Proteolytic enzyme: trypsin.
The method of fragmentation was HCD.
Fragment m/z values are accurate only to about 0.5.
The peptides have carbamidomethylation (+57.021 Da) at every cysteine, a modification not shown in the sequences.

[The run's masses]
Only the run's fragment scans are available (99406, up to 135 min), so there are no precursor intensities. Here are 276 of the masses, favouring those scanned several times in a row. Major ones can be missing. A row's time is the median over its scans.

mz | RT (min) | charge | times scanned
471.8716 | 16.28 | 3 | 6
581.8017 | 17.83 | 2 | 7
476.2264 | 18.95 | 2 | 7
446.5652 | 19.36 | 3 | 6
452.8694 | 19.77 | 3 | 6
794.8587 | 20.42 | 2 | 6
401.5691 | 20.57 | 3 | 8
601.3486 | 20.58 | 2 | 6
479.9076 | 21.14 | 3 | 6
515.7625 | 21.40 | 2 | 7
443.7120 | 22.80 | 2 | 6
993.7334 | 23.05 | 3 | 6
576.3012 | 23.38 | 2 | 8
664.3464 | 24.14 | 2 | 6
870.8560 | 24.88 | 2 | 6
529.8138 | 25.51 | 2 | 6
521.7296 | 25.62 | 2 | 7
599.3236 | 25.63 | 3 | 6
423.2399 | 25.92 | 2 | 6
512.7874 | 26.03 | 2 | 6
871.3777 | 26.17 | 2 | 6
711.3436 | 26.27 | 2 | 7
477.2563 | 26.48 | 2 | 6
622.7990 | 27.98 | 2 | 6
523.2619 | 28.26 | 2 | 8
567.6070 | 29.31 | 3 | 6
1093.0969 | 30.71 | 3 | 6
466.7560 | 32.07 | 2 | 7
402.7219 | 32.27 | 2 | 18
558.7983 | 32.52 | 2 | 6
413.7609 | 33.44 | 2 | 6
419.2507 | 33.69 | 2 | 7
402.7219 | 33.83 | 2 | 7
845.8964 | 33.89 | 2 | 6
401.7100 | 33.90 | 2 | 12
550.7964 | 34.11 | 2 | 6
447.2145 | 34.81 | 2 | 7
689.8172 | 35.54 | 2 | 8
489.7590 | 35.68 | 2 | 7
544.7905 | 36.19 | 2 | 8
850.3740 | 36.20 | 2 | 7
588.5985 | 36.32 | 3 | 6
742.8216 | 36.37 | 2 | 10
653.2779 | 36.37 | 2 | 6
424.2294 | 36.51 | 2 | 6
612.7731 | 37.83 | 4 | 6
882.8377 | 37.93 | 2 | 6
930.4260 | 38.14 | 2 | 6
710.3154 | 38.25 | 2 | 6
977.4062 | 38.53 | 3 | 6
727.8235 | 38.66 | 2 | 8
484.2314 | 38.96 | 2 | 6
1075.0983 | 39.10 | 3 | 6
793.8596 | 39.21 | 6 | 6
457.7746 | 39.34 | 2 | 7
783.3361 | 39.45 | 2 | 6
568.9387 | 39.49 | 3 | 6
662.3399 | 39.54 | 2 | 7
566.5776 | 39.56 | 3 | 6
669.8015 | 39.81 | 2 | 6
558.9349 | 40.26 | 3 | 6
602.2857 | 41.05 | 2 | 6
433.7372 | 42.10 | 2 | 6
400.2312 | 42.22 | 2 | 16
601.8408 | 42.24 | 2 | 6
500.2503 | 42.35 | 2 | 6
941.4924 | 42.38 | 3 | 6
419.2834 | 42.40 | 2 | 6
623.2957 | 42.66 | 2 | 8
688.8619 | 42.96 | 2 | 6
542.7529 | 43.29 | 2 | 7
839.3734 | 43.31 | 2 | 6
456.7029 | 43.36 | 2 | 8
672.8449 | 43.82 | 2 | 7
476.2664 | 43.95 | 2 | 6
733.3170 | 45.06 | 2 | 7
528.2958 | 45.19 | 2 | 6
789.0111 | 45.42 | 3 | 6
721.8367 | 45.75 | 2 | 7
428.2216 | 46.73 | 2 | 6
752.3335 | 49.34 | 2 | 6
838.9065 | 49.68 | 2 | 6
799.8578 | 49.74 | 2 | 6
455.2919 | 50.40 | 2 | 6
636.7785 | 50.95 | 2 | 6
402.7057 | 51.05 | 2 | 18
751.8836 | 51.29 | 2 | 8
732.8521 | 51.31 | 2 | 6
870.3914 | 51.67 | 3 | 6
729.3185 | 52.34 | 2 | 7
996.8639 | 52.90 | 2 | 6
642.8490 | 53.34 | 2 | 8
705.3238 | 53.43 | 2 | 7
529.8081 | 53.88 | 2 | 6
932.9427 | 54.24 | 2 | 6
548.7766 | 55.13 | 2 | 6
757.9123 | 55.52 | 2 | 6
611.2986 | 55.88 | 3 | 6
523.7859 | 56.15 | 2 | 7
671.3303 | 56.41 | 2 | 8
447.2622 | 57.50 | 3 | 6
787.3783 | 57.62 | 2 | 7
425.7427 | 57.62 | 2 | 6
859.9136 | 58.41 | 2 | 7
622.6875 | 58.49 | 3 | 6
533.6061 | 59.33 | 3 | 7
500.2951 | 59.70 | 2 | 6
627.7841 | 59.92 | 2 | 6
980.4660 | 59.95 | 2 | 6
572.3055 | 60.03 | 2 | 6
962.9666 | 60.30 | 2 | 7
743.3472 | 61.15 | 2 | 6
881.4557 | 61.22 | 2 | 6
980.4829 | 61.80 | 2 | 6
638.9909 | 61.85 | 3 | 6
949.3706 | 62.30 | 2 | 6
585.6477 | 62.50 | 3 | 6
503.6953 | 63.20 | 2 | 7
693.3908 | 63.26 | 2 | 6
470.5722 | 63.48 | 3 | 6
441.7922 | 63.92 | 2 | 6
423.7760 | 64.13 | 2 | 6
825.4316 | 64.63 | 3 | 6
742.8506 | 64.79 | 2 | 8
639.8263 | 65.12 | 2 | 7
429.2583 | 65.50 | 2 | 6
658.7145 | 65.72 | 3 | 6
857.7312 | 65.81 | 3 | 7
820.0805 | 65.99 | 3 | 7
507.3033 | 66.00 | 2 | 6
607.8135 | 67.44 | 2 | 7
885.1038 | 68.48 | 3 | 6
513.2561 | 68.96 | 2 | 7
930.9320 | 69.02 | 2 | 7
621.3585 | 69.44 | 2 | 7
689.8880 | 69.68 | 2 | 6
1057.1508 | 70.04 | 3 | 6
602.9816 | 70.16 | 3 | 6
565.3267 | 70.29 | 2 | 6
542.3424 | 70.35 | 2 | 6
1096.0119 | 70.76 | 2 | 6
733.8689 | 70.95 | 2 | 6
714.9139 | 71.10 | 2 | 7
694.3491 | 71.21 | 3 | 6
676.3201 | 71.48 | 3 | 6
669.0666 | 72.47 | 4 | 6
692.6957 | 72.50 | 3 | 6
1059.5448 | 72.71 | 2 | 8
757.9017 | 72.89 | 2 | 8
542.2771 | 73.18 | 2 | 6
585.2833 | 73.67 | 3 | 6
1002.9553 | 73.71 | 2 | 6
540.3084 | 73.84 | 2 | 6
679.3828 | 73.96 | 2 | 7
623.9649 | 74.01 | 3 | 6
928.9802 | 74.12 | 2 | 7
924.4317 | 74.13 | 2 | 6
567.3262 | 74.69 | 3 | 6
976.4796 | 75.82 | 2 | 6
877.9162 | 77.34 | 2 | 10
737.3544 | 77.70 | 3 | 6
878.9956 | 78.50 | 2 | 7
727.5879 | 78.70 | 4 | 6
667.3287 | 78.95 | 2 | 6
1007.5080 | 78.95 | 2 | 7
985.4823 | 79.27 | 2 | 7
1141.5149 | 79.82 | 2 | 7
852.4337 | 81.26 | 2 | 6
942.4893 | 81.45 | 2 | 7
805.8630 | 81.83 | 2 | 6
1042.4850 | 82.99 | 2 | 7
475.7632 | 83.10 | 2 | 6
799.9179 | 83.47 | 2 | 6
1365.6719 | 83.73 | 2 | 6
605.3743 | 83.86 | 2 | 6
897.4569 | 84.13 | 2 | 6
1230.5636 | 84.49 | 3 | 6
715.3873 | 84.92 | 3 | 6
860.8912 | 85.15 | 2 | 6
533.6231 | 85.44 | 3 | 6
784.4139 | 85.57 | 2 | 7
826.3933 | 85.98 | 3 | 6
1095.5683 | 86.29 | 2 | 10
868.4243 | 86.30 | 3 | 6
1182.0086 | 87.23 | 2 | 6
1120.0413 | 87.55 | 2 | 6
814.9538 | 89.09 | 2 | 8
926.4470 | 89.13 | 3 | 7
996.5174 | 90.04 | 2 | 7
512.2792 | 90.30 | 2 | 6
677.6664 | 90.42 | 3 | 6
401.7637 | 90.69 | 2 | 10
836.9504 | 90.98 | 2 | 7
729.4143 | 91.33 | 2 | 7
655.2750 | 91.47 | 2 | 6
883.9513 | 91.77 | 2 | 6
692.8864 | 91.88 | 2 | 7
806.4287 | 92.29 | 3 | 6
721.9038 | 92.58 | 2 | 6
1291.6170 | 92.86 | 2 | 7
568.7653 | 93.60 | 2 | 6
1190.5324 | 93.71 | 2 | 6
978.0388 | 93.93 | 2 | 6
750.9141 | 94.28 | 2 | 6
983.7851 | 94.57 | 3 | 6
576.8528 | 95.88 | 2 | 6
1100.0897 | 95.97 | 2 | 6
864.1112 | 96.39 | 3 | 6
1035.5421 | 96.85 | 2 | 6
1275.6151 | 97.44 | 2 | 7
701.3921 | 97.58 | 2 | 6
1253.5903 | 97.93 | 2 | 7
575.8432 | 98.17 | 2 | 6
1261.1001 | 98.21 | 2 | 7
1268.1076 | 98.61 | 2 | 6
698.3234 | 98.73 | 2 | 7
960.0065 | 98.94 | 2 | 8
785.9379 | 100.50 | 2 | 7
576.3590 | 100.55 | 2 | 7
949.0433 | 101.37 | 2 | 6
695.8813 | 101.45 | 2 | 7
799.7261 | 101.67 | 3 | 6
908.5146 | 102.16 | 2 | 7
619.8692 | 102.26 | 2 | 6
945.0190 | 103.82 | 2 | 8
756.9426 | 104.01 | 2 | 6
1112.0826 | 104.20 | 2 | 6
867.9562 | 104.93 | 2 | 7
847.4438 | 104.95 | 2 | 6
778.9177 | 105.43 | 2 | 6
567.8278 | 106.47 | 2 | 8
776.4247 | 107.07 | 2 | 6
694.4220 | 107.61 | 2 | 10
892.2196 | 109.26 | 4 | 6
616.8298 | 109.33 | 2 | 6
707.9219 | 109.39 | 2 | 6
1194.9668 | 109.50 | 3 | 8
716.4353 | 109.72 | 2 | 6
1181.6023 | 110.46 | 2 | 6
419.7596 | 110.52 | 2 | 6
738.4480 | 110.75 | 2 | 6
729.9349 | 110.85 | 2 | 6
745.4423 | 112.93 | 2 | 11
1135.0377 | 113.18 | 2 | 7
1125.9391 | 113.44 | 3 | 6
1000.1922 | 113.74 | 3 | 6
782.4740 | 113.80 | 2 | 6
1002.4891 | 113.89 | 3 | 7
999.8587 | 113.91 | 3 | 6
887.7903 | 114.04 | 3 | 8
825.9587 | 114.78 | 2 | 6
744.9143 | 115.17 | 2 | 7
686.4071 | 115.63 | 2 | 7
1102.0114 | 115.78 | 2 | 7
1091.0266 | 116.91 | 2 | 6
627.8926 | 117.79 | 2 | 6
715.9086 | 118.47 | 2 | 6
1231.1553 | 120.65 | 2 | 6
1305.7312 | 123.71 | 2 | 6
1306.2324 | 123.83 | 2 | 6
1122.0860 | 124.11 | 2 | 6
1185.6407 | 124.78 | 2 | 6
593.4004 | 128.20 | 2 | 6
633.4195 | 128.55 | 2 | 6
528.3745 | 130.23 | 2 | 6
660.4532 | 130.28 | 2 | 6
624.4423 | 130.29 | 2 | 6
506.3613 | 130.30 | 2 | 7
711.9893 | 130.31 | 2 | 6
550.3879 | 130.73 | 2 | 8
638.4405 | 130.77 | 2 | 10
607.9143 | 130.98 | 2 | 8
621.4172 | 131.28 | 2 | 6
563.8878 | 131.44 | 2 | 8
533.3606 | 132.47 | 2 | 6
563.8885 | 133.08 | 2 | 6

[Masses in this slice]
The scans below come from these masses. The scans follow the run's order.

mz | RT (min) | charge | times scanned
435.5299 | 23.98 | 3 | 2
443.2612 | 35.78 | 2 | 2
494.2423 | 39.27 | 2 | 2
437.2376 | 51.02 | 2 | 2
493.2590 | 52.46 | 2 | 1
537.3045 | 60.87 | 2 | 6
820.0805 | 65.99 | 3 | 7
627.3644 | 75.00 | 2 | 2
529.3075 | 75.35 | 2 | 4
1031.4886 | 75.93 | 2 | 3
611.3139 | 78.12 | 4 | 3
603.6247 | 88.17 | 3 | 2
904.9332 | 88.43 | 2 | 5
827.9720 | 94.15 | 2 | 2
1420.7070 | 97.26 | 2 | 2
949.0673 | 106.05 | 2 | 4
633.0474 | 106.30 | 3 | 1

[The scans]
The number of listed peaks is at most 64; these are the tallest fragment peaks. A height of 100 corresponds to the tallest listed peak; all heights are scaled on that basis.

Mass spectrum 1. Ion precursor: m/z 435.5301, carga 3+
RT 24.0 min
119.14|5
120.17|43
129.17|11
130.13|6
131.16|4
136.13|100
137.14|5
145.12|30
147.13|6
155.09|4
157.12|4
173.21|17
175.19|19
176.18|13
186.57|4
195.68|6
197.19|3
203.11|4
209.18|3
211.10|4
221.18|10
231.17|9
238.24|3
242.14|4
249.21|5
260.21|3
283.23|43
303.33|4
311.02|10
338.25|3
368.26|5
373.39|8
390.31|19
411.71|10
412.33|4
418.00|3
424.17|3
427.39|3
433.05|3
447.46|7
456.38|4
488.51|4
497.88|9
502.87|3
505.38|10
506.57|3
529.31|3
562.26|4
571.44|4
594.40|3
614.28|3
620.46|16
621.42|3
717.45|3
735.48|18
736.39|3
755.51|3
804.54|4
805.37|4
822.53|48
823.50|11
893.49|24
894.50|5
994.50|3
Shortlist:
- YFTASDDDSKR (99%)
Annotated peaks:
ion	m/z
imm F	120.17
imm Y	136.13
y1	175.19
a2	283.23
y2	303.33
y5++	311.02
y6++	368.26
y3	390.31
y7++	411.71
b3	412.33
y8++	447.46
y9++	497.88
y4	505.38
y4 13C	506.57
y10++	571.44
y5	620.46
y5 13C	621.42
y6	735.48
y6 13C	736.39
y7	822.53
y7 13C	823.50
y8	893.49
y8 13C	894.50
y9	994.50

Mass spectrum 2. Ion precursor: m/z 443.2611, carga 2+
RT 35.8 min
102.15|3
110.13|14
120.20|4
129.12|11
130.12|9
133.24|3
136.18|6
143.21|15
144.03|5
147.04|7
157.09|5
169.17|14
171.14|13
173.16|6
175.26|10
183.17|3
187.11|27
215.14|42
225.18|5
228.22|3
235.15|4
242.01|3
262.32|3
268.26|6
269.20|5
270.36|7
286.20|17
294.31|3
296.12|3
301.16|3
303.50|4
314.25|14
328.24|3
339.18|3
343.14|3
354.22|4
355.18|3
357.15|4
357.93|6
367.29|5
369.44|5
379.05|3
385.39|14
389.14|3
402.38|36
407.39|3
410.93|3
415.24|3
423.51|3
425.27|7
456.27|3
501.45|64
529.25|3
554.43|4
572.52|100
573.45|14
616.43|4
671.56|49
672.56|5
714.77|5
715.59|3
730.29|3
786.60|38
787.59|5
Shortlist:
- VDVAVVQR (99%)
Annotated peaks:
ion	m/z
y1	175.26
a2	187.11
b2	215.14
a3 or y2-NH3	286.20
b3	314.25
b4-H2O	367.29
b4 or y3-NH3	385.39
y3	402.38
y4	501.45
y5-H2O	554.43
y5	572.52
y5 13C	573.45
y6	671.56
y6 13C	672.56
y7	786.60
y7 13C	787.59

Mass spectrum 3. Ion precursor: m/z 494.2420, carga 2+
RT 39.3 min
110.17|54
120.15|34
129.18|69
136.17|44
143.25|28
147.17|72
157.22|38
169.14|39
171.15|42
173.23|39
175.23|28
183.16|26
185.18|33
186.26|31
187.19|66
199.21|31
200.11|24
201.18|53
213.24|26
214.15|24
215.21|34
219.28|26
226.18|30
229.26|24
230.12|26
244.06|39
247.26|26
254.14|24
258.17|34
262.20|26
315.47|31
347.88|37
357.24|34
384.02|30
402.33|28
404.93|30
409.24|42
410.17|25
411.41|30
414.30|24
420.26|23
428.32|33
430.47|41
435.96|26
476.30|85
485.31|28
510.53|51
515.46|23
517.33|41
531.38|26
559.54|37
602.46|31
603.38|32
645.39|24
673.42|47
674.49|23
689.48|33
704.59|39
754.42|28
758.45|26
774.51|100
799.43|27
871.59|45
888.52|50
Shortlist:
- VNTYTFDK (99%)
Annotated peaks:
ion	m/z
imm F	120.15
y1-H2O	129.18
imm Y	136.17
y1	147.17
y2	262.20
y3	409.24
y7-H2O++	435.96
p-H2O++	485.31
y4	510.53
y5	673.42
y5 13C	674.49
y6	774.51
y7	888.52

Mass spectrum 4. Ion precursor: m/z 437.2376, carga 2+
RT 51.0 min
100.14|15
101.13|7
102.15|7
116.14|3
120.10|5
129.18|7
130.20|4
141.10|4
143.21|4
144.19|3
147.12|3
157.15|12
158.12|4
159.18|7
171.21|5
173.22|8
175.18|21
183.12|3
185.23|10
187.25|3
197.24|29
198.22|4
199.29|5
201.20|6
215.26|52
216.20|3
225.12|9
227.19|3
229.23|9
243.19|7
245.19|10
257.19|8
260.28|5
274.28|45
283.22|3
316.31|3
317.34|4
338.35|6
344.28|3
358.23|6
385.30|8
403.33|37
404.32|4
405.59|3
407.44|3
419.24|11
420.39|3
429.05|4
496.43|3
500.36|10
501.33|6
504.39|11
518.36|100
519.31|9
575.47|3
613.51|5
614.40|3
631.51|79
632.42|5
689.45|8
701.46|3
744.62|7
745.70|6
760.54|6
Shortlist:
- ELLDEVR (99%)
Annotated peaks:
ion	m/z
a1	102.15
y1-H2O	157.15
y1	175.18
a2	215.26
b2-H2O	225.12
b2	243.19
y2-NH3	257.19
y2	274.28
b3-H2O	338.35
y3-H2O	385.30
y3	403.33
y3 13C	404.32
y4-H2O	500.36
y4	518.36
y4 13C	519.31
y5-H2O	613.51
y5	631.51
y5 13C	632.42

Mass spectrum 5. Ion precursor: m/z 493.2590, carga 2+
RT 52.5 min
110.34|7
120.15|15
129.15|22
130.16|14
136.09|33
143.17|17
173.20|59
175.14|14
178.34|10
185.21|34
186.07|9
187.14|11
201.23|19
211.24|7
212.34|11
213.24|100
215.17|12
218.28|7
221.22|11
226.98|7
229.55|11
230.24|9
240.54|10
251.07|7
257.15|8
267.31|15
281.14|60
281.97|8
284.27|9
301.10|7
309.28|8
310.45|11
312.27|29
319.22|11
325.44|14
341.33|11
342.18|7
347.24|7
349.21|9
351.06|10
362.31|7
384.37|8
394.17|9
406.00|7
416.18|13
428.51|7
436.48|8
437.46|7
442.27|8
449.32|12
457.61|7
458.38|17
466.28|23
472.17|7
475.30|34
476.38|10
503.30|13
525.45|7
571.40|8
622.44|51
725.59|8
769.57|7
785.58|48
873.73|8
Shortlist:
- SLYGVAYGR (80%)
Annotated peaks:
ion	m/z
imm Y	136.09
a2	173.20
y1	175.14
b2	201.23
y2-NH3	215.17
y4-NH3	449.32
y4	466.28
y6	622.44
y7	785.58

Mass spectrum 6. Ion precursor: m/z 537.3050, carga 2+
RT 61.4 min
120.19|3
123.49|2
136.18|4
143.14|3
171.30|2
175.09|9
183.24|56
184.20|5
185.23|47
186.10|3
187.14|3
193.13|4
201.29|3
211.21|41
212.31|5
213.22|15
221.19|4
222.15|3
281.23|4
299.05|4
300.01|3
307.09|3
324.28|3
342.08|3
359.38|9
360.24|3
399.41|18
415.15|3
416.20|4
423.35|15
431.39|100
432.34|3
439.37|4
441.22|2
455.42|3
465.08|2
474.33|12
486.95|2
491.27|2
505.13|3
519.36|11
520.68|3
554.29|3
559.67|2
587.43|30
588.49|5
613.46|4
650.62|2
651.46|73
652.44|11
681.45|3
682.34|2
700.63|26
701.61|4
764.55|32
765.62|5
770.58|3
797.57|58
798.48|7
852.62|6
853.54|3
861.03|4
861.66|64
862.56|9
Shortlist:
- VLPLIDTM(+15.99)R (98%)
Annotated peaks:
ion	m/z
y1	175.09
a2	185.23
b2	213.22
y3 or b4	423.35
y7++	431.39
y5 or b6	651.46
y6	764.55
y6 13C	765.62
y7	861.66
y7 13C	862.56

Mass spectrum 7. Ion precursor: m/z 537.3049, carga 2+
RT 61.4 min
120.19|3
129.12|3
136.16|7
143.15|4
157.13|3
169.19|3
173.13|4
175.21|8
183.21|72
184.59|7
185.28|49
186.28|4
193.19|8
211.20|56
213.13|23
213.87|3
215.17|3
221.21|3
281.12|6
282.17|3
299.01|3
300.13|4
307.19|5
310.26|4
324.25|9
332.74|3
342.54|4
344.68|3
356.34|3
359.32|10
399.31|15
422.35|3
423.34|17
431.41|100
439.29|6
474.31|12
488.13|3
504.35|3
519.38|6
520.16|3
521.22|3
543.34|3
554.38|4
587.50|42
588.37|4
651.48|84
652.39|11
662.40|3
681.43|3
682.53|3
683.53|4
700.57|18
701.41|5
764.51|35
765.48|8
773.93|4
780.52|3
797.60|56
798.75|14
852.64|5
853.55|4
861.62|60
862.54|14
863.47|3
The same precursor as scan 6 and at about the same time. The peaks in common include that scan's b2, y1, y6, y7 and y7++.
Shortlist:
- VLPLIDTM(+15.99)R (99%)
Annotated peaks:
ion	m/z
y1	175.21
a2	185.28
b2	213.13
b3	310.26
y3 or b4	423.34
y7++	431.41
y5 or b6	651.48
y6	764.51
y6 13C	765.48
y7	861.62
y7 13C	862.54

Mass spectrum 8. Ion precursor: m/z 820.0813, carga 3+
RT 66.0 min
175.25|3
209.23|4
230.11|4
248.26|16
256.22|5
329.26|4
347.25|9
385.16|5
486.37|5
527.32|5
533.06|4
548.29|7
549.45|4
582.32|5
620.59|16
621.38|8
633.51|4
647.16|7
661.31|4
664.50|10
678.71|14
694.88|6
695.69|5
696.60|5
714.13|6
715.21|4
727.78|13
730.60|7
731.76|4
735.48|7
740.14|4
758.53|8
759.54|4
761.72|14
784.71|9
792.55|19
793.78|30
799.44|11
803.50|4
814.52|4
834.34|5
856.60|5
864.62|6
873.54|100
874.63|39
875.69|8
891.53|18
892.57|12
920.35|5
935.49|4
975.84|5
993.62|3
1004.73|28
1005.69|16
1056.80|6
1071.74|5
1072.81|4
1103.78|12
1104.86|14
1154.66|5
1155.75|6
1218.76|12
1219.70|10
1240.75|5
Shortlist:
- RVEYPIDPTM(+15.99)HVLVGDGSEVTK (99%)
Annotated peaks:
ion	m/z
y2	248.26
b2	256.22
y3-H2O	329.26
y3	347.25
b4	548.29
y6	620.59
b11++	678.71
b12++	727.78
y7	735.48
b6	758.53
b6 13C	759.54
b13++ or y15-H2O++	784.71
y8	792.55
y15++	793.78
b14++	834.34
b7-NH3	856.60
b7	873.54
b7 13C	874.63
y9	891.53
y9 13C	892.57
b16++	920.35
y10	1004.73
y10 13C	1005.69
b19++	1056.80
b9	1071.74
b9 13C	1072.81
y11	1103.78
b10	1218.76
b10 13C	1219.70
y12	1240.75

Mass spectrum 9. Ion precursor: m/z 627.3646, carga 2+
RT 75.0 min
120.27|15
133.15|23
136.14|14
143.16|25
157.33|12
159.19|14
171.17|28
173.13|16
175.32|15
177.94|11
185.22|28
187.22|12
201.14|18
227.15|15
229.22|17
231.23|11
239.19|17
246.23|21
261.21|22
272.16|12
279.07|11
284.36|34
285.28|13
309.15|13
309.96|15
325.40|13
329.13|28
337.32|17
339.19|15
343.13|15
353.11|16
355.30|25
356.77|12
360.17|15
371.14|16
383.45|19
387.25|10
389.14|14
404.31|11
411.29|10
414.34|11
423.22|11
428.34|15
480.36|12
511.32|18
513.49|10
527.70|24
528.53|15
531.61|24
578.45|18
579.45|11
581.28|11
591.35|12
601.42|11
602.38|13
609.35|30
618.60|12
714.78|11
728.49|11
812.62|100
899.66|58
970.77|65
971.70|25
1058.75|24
Shortlist:
- AVIASPLAGLDAR (99%)
Annotated peaks:
ion	m/z
a2	143.16
y1-H2O	157.33
b2	171.17
y1	175.32
y2	246.23
b3	284.36
b4-H2O	337.32
b4	355.30
a5	414.34
y5	531.61
y6	602.38
p-H2O++	618.60
y8	812.62
y9	899.66
y10	970.77
y10 13C	971.70

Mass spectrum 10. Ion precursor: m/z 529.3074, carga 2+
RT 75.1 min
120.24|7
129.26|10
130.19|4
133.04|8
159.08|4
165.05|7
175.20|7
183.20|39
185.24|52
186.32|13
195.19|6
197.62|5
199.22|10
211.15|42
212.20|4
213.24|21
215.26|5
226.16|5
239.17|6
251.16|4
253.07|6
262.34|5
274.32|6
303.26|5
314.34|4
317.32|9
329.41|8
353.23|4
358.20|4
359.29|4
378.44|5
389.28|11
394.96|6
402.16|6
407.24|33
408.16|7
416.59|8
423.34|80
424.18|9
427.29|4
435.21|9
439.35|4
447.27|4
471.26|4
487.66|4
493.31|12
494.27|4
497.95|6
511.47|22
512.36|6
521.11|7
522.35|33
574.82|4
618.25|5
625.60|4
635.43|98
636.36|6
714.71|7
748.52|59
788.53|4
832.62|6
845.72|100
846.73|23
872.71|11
Relative to scan 7, this peptide measures about 15.99 Da lighter. Shared peaks include scan 7's b2 and y1. Moved by the same mass: scan 7's y6 to 748.52, y7 to 845.72.
Shortlist:
- VLPLIDTMR (99%)
Annotated peaks:
ion	m/z
y1	175.20
a2	185.24
b2-H2O	195.19
b2	213.24
y3-H2O	389.28
y3	407.24
y3 13C	408.16
b4 or y7++	423.34
y4	522.35
y5	635.43
y5 13C	636.36
y6	748.52
y7	845.72
y7 13C	846.73

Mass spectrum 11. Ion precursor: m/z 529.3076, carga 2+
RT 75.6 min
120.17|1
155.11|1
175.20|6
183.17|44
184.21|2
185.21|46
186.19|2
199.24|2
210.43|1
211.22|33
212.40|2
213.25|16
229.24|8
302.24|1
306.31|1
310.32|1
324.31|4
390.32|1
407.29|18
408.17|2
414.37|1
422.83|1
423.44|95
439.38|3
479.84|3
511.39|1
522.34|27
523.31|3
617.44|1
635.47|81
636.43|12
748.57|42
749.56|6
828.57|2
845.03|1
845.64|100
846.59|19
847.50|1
Same precursor as scan 10. The peaks in common include scan 10's b2, y1, y3, y4, y5, y6 and y7.
Shortlist:
- VLPLIDTMR (99%)
Annotated peaks:
ion	m/z
y1	175.20
a2	185.21
b2	213.25
y2	306.31
y3	407.29
y3 13C	408.17
b4	423.44
y8++	479.84
y4	522.34
y4 13C	523.31
y5	635.47
y5 13C	636.43
y6	748.57
y6 13C	749.56
y7	845.64
y7 13C	846.59

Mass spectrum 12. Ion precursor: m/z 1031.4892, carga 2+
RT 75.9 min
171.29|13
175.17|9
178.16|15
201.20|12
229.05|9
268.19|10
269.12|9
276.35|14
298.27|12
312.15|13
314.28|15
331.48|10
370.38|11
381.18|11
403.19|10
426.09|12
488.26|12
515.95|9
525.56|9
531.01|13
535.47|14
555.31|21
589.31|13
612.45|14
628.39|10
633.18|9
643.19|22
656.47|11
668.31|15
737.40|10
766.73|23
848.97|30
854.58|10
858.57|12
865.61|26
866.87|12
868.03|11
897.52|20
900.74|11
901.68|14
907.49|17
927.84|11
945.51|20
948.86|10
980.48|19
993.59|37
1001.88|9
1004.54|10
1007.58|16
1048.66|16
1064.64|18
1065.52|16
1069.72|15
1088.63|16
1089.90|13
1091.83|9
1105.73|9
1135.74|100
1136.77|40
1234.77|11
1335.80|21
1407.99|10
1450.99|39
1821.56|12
Shortlist:
- ATPDQVDTVAAQVCASCLR (99%)
Annotated peaks:
ion	m/z
y1	175.17
y4	535.47
b6	612.45
y7	865.61
y8	993.59
y9	1064.64
y9 13C	1065.52
b11	1069.72
y10	1135.74
y10 13C	1136.77
y11	1234.77
y12	1335.80
y13	1450.99

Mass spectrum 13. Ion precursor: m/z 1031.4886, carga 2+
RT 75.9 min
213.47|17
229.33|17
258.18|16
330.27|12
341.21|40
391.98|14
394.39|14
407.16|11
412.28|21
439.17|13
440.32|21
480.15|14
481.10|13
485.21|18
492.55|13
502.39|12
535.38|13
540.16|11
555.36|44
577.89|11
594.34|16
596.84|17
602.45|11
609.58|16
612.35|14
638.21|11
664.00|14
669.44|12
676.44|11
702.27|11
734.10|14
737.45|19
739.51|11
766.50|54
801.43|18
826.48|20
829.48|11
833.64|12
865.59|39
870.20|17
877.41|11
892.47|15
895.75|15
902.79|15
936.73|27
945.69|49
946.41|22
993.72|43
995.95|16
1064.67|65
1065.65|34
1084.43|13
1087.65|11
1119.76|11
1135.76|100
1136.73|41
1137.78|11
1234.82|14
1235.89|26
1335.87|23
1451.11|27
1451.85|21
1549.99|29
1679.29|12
Same precursor as scan 12 and at about the same time. Recurring here: scan 12's b6, y4, y7, y8, y9, y10, y11 and y12.
Shortlist:
- ATPDQVDTVAAQVCASCLR (99%)
Annotated peaks:
ion	m/z
y4	535.38
b6	612.35
y6	766.50
y7	865.59
y17++	945.69
y8	993.72
y9	1064.67
y9 13C	1065.65
y10	1135.76
y10 13C	1136.73
y11	1234.82
y12	1335.87
y14	1549.99

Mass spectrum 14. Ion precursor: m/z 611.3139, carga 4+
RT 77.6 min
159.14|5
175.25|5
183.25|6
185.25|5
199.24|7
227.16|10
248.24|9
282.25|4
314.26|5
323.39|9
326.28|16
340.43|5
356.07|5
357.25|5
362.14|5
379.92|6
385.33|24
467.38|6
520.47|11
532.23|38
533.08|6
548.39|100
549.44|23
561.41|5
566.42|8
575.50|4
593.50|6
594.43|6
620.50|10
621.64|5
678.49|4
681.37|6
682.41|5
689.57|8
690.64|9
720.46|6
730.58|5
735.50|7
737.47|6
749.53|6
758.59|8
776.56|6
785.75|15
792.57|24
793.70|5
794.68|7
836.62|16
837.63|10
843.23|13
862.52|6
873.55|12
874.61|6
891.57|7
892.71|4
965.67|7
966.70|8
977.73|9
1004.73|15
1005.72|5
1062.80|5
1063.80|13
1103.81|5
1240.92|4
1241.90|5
Compared with scan 8, this peptide measures about 16.00 Da lighter. The peaks in common include scan 8's y2, y6, y7, y8, y9, y10, y11 and y12. Moved by the same mass, divided by the ion's charge: scan 8's y15++ to 785.75.
Shortlist:
- RVEYPIDPTMHVLVGDGSEVTK (99%)
Annotated peaks:
ion	m/z
y2	248.24
y5++	282.25
b5++	323.39
a3	357.25
b6++	379.92
b3	385.33
a4	520.47
b4	548.39
b4 13C	549.44
y6	620.50
y6 13C	621.64
a6	730.58
y7	735.50
b6	758.59
y15++	785.75
y8	792.57
y8 13C	793.70
y16++	843.23
b7	873.55
y9	891.57
y9 13C	892.71
y10	1004.73
y10 13C	1005.72
y11	1103.81
y12	1240.92

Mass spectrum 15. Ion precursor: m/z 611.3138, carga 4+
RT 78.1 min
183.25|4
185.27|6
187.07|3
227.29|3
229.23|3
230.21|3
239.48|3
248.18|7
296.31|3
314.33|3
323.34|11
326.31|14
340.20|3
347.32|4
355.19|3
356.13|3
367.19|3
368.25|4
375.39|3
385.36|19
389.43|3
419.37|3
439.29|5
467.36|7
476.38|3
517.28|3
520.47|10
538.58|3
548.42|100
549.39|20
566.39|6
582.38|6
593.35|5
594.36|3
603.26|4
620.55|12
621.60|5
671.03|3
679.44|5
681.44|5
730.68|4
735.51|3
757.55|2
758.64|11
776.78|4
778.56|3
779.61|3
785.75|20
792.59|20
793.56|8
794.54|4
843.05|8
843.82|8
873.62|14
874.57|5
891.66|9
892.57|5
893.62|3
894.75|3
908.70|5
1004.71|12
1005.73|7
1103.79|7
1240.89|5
The same precursor as scan 14. Recurring here: scan 14's y7, y8, y9, y10, y11, y12, y15++ and y16++.
Shortlist:
- RVEYPIDPTMHVLVGDGSEVTK (99%)
Annotated peaks:
ion	m/z
b5++	323.34
y3	347.32
b3	385.36
y4	476.38
a4	520.47
b4	548.42
b4 13C	549.39
y6	620.55
y6 13C	621.60
y7	735.51
b6	758.64
y15++	785.75
y8	792.59
y8 13C	793.56
y16++	843.05
b7	873.62
y9	891.66
y9 13C	892.57
y10	1004.71
y10 13C	1005.73
y11	1103.79
y12	1240.89

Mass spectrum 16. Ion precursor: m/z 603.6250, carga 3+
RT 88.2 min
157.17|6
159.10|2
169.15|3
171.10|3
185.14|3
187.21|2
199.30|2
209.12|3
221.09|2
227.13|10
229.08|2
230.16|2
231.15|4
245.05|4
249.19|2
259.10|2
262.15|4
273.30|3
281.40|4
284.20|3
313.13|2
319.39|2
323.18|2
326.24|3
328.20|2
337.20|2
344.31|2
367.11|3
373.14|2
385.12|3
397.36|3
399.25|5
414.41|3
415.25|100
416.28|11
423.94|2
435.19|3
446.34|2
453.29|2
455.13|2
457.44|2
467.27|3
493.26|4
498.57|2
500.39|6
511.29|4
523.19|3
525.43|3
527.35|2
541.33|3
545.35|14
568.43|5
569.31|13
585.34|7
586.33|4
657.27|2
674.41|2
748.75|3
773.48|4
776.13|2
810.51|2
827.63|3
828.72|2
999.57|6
Shortlist:
- ALFTEFTPEVEPGEDK (90%)
Annotated peaks:
ion	m/z
a2	157.17
b2	185.14
y2	262.15
b4-H2O	415.25
b4-H2O 13C	416.28
y9++	500.39
y5-H2O	527.35
y5	545.35
y6	674.41
y7	773.48
b7	810.51
y9	999.57

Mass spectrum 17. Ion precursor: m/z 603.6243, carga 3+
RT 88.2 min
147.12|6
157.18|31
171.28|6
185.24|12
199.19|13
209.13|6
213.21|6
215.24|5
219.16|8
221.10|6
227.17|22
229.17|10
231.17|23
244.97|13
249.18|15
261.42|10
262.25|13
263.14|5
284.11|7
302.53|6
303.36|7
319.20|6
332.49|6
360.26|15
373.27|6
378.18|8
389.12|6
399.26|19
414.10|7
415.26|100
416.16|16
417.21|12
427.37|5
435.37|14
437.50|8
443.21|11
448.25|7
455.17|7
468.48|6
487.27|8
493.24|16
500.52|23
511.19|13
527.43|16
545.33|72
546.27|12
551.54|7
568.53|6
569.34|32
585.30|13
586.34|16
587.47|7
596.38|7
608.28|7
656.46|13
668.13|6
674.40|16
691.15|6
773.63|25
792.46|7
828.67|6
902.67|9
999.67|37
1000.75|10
The same precursor as scan 16 and at about the same time. Recurring here: that scan's b2, y2, y5, y6, y9 and y9++.
Shortlist:
- ALFTEFTPEVEPGEDK (99%)
Annotated peaks:
ion	m/z
y1	147.12
a2	157.18
b2	185.24
y2	262.25
y3-H2O	373.27
b4-H2O	415.26
b4-H2O 13C	416.16
y4	448.25
y9++	500.52
y5-H2O	527.43
y5	545.33
y5 13C	546.27
b10++	568.53
y6-H2O	656.46
y6	674.40
b7-H2O	792.46
y9	999.67
y9 13C	1000.75

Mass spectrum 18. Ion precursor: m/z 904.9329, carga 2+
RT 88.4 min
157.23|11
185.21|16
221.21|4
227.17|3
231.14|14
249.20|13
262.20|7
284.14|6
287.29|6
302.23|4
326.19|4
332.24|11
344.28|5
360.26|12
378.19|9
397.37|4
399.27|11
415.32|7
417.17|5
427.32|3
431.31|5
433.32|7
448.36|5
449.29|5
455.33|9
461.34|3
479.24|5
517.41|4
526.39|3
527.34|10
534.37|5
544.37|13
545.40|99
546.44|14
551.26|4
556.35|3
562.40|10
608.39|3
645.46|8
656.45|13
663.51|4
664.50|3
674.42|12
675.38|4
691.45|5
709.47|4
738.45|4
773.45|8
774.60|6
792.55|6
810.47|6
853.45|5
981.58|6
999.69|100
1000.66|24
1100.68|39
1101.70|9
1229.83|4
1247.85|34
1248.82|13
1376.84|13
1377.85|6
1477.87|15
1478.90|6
The same neutral mass as scan 17, at another charge and at about the same time. Recurring here: that scan's b2, y2, y4, y5, y6 and y9.
Shortlist:
- ALFTEFTPEVEPGEDK (99%)
Annotated peaks:
ion	m/z
a2	157.23
b2	185.21
y2	262.20
b3	332.24
b4-H2O	415.32
y4-NH3	431.31
b4	433.32
y4	448.36
y5-H2O	527.34
a5	534.37
b5-H2O	544.37
y5	545.40
y5 13C	546.44
b5	562.40
y6-H2O	656.45
y6	674.42
y6 13C	675.38
b6-H2O	691.45
b6	709.47
y7	773.45
b7-H2O	792.55
b7	810.47
y9-H2O	981.58
y9	999.69
y9 13C	1000.66
y10	1100.68
y10 13C	1101.70
y11-H2O	1229.83
y11	1247.85
y11 13C	1248.82
y12	1376.84
y12 13C	1377.85
y13	1477.87
y13 13C	1478.90

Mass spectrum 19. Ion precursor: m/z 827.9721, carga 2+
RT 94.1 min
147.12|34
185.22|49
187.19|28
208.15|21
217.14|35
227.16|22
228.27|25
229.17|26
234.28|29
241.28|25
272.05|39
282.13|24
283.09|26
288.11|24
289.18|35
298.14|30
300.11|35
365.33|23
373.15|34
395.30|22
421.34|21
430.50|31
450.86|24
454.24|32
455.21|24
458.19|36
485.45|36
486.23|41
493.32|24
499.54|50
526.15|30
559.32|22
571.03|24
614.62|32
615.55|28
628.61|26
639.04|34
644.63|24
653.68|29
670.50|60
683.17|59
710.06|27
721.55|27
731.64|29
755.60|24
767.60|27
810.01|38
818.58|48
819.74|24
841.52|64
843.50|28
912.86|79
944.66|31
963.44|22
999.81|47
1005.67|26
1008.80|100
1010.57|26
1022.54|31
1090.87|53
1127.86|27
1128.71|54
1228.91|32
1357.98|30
Shortlist:
- ALLETGASAPELLTLR (99%)
Annotated peaks:
ion	m/z
b2	185.22
a7	628.61
y7	841.52
y8	912.86
y9	999.81
y11	1127.86
y12	1228.91
y13	1357.98

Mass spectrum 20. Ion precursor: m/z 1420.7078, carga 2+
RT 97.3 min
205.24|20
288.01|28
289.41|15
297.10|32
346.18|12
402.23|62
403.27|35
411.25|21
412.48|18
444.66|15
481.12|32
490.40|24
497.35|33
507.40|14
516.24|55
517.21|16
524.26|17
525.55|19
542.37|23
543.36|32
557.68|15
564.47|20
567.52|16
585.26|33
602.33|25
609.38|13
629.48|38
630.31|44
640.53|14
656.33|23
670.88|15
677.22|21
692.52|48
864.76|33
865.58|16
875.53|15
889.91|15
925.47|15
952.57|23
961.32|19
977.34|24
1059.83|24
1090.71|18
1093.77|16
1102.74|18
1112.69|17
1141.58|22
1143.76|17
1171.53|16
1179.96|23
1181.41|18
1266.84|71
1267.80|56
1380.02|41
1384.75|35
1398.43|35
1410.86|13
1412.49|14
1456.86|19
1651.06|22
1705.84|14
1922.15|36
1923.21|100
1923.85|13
Shortlist: unidentified

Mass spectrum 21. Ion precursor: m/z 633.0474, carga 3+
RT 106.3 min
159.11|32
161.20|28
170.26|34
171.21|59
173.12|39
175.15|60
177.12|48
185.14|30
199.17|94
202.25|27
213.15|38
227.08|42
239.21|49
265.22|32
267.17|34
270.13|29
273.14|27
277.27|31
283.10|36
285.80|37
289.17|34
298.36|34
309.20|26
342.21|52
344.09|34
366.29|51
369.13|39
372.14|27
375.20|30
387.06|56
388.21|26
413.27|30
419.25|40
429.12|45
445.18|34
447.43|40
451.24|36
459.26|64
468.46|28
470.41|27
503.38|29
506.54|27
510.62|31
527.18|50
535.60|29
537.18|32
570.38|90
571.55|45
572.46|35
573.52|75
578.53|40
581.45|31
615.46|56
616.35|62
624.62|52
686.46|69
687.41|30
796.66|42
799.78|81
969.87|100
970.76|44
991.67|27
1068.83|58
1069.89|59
Shortlist:
- LLDPAPPGNLLLLPQVAR (90%)
Annotated peaks:
ion	m/z
y1	175.15
a2	199.17
b3	342.21
y5	570.38
y5 13C	571.55
y7	796.66

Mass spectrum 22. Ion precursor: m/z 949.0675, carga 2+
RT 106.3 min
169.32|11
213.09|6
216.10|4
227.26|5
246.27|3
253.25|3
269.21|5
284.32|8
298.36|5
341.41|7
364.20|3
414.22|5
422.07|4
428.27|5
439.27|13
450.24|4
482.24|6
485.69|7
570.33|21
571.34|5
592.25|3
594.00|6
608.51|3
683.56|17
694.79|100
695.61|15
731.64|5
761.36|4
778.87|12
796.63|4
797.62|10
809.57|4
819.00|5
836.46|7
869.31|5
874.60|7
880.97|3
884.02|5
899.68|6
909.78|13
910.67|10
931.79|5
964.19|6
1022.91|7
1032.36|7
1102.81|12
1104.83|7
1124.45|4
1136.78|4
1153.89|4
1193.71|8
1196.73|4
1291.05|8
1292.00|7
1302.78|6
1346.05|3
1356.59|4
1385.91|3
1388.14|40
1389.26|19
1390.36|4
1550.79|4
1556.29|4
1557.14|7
Shortlist:
- LLDPAPPGNLLLLPQVAR (99%)
Annotated peaks:
ion	m/z
b2	227.26
y2	246.27
b4	439.27
y5	570.33
y5 13C	571.34
y6	683.56
y13++	694.79
y15++	778.87
y7	796.63
y8	909.78
y8 13C	910.67
y9	1022.91
y10	1136.78
y11	1193.71
b12-H2O	1196.73
y12	1291.05
y12 13C	1292.00
y13	1388.14
y13 13C	1389.26

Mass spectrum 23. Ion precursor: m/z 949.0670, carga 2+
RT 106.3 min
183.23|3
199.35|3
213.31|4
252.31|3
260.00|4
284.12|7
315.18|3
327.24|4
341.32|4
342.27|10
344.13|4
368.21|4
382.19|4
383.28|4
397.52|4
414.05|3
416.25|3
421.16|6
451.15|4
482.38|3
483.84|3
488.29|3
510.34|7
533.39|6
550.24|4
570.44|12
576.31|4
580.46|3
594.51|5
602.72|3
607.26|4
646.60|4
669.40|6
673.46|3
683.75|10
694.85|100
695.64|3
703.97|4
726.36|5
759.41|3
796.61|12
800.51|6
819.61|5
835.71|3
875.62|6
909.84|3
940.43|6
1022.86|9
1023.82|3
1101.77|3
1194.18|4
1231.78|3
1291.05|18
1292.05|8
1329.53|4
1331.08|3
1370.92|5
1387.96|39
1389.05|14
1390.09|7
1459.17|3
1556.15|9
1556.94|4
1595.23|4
The same neutral mass as scan 21, in a different charge state and at about the same time. The peaks in common include scan 21's b3, y5 and y7.
Shortlist:
- LLDPAPPGNLLLLPQVAR (99%)
Annotated peaks:
ion	m/z
a2	199.35
y3-H2O	327.24
b3	342.27
a5	482.38
b5	510.34
y5	570.44
y6	683.75
y13++	694.85
y7	796.61
b9	875.62
y8	909.84
y9	1022.86
y9 13C	1023.82
b11	1101.77
y12	1291.05
y12 13C	1292.05
y13-NH3	1370.92
y13	1387.96
y13 13C	1389.05
y14	1459.17
y15	1556.15

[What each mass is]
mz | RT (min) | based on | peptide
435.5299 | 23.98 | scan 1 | YFTASDDDSKR
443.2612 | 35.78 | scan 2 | VDVAVVQR
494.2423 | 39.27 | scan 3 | VNTYTFDK
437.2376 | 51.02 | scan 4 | ELLDEVR
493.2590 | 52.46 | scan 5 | SLYGVAYGR (uncertain)
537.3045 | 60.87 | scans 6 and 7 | VLPLIDTM(+15.99)R
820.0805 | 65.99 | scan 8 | RVEYPIDPTM(+15.99)HVLVGDGSEVTK
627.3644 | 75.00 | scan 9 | AVIASPLAGLDAR
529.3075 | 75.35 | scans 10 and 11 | VLPLIDTMR
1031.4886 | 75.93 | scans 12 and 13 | ATPDQVDTVAAQVCASCLR
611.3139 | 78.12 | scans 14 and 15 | RVEYPIDPTMHVLVGDGSEVTK
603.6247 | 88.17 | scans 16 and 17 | ALFTEFTPEVEPGEDK
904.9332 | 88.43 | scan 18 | ALFTEFTPEVEPGEDK
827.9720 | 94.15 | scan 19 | ALLETGASAPELLTLR
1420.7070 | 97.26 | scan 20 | not assigned
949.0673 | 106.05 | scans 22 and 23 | LLDPAPPGNLLLLPQVAR
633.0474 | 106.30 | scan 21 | LLDPAPPGNLLLLPQVAR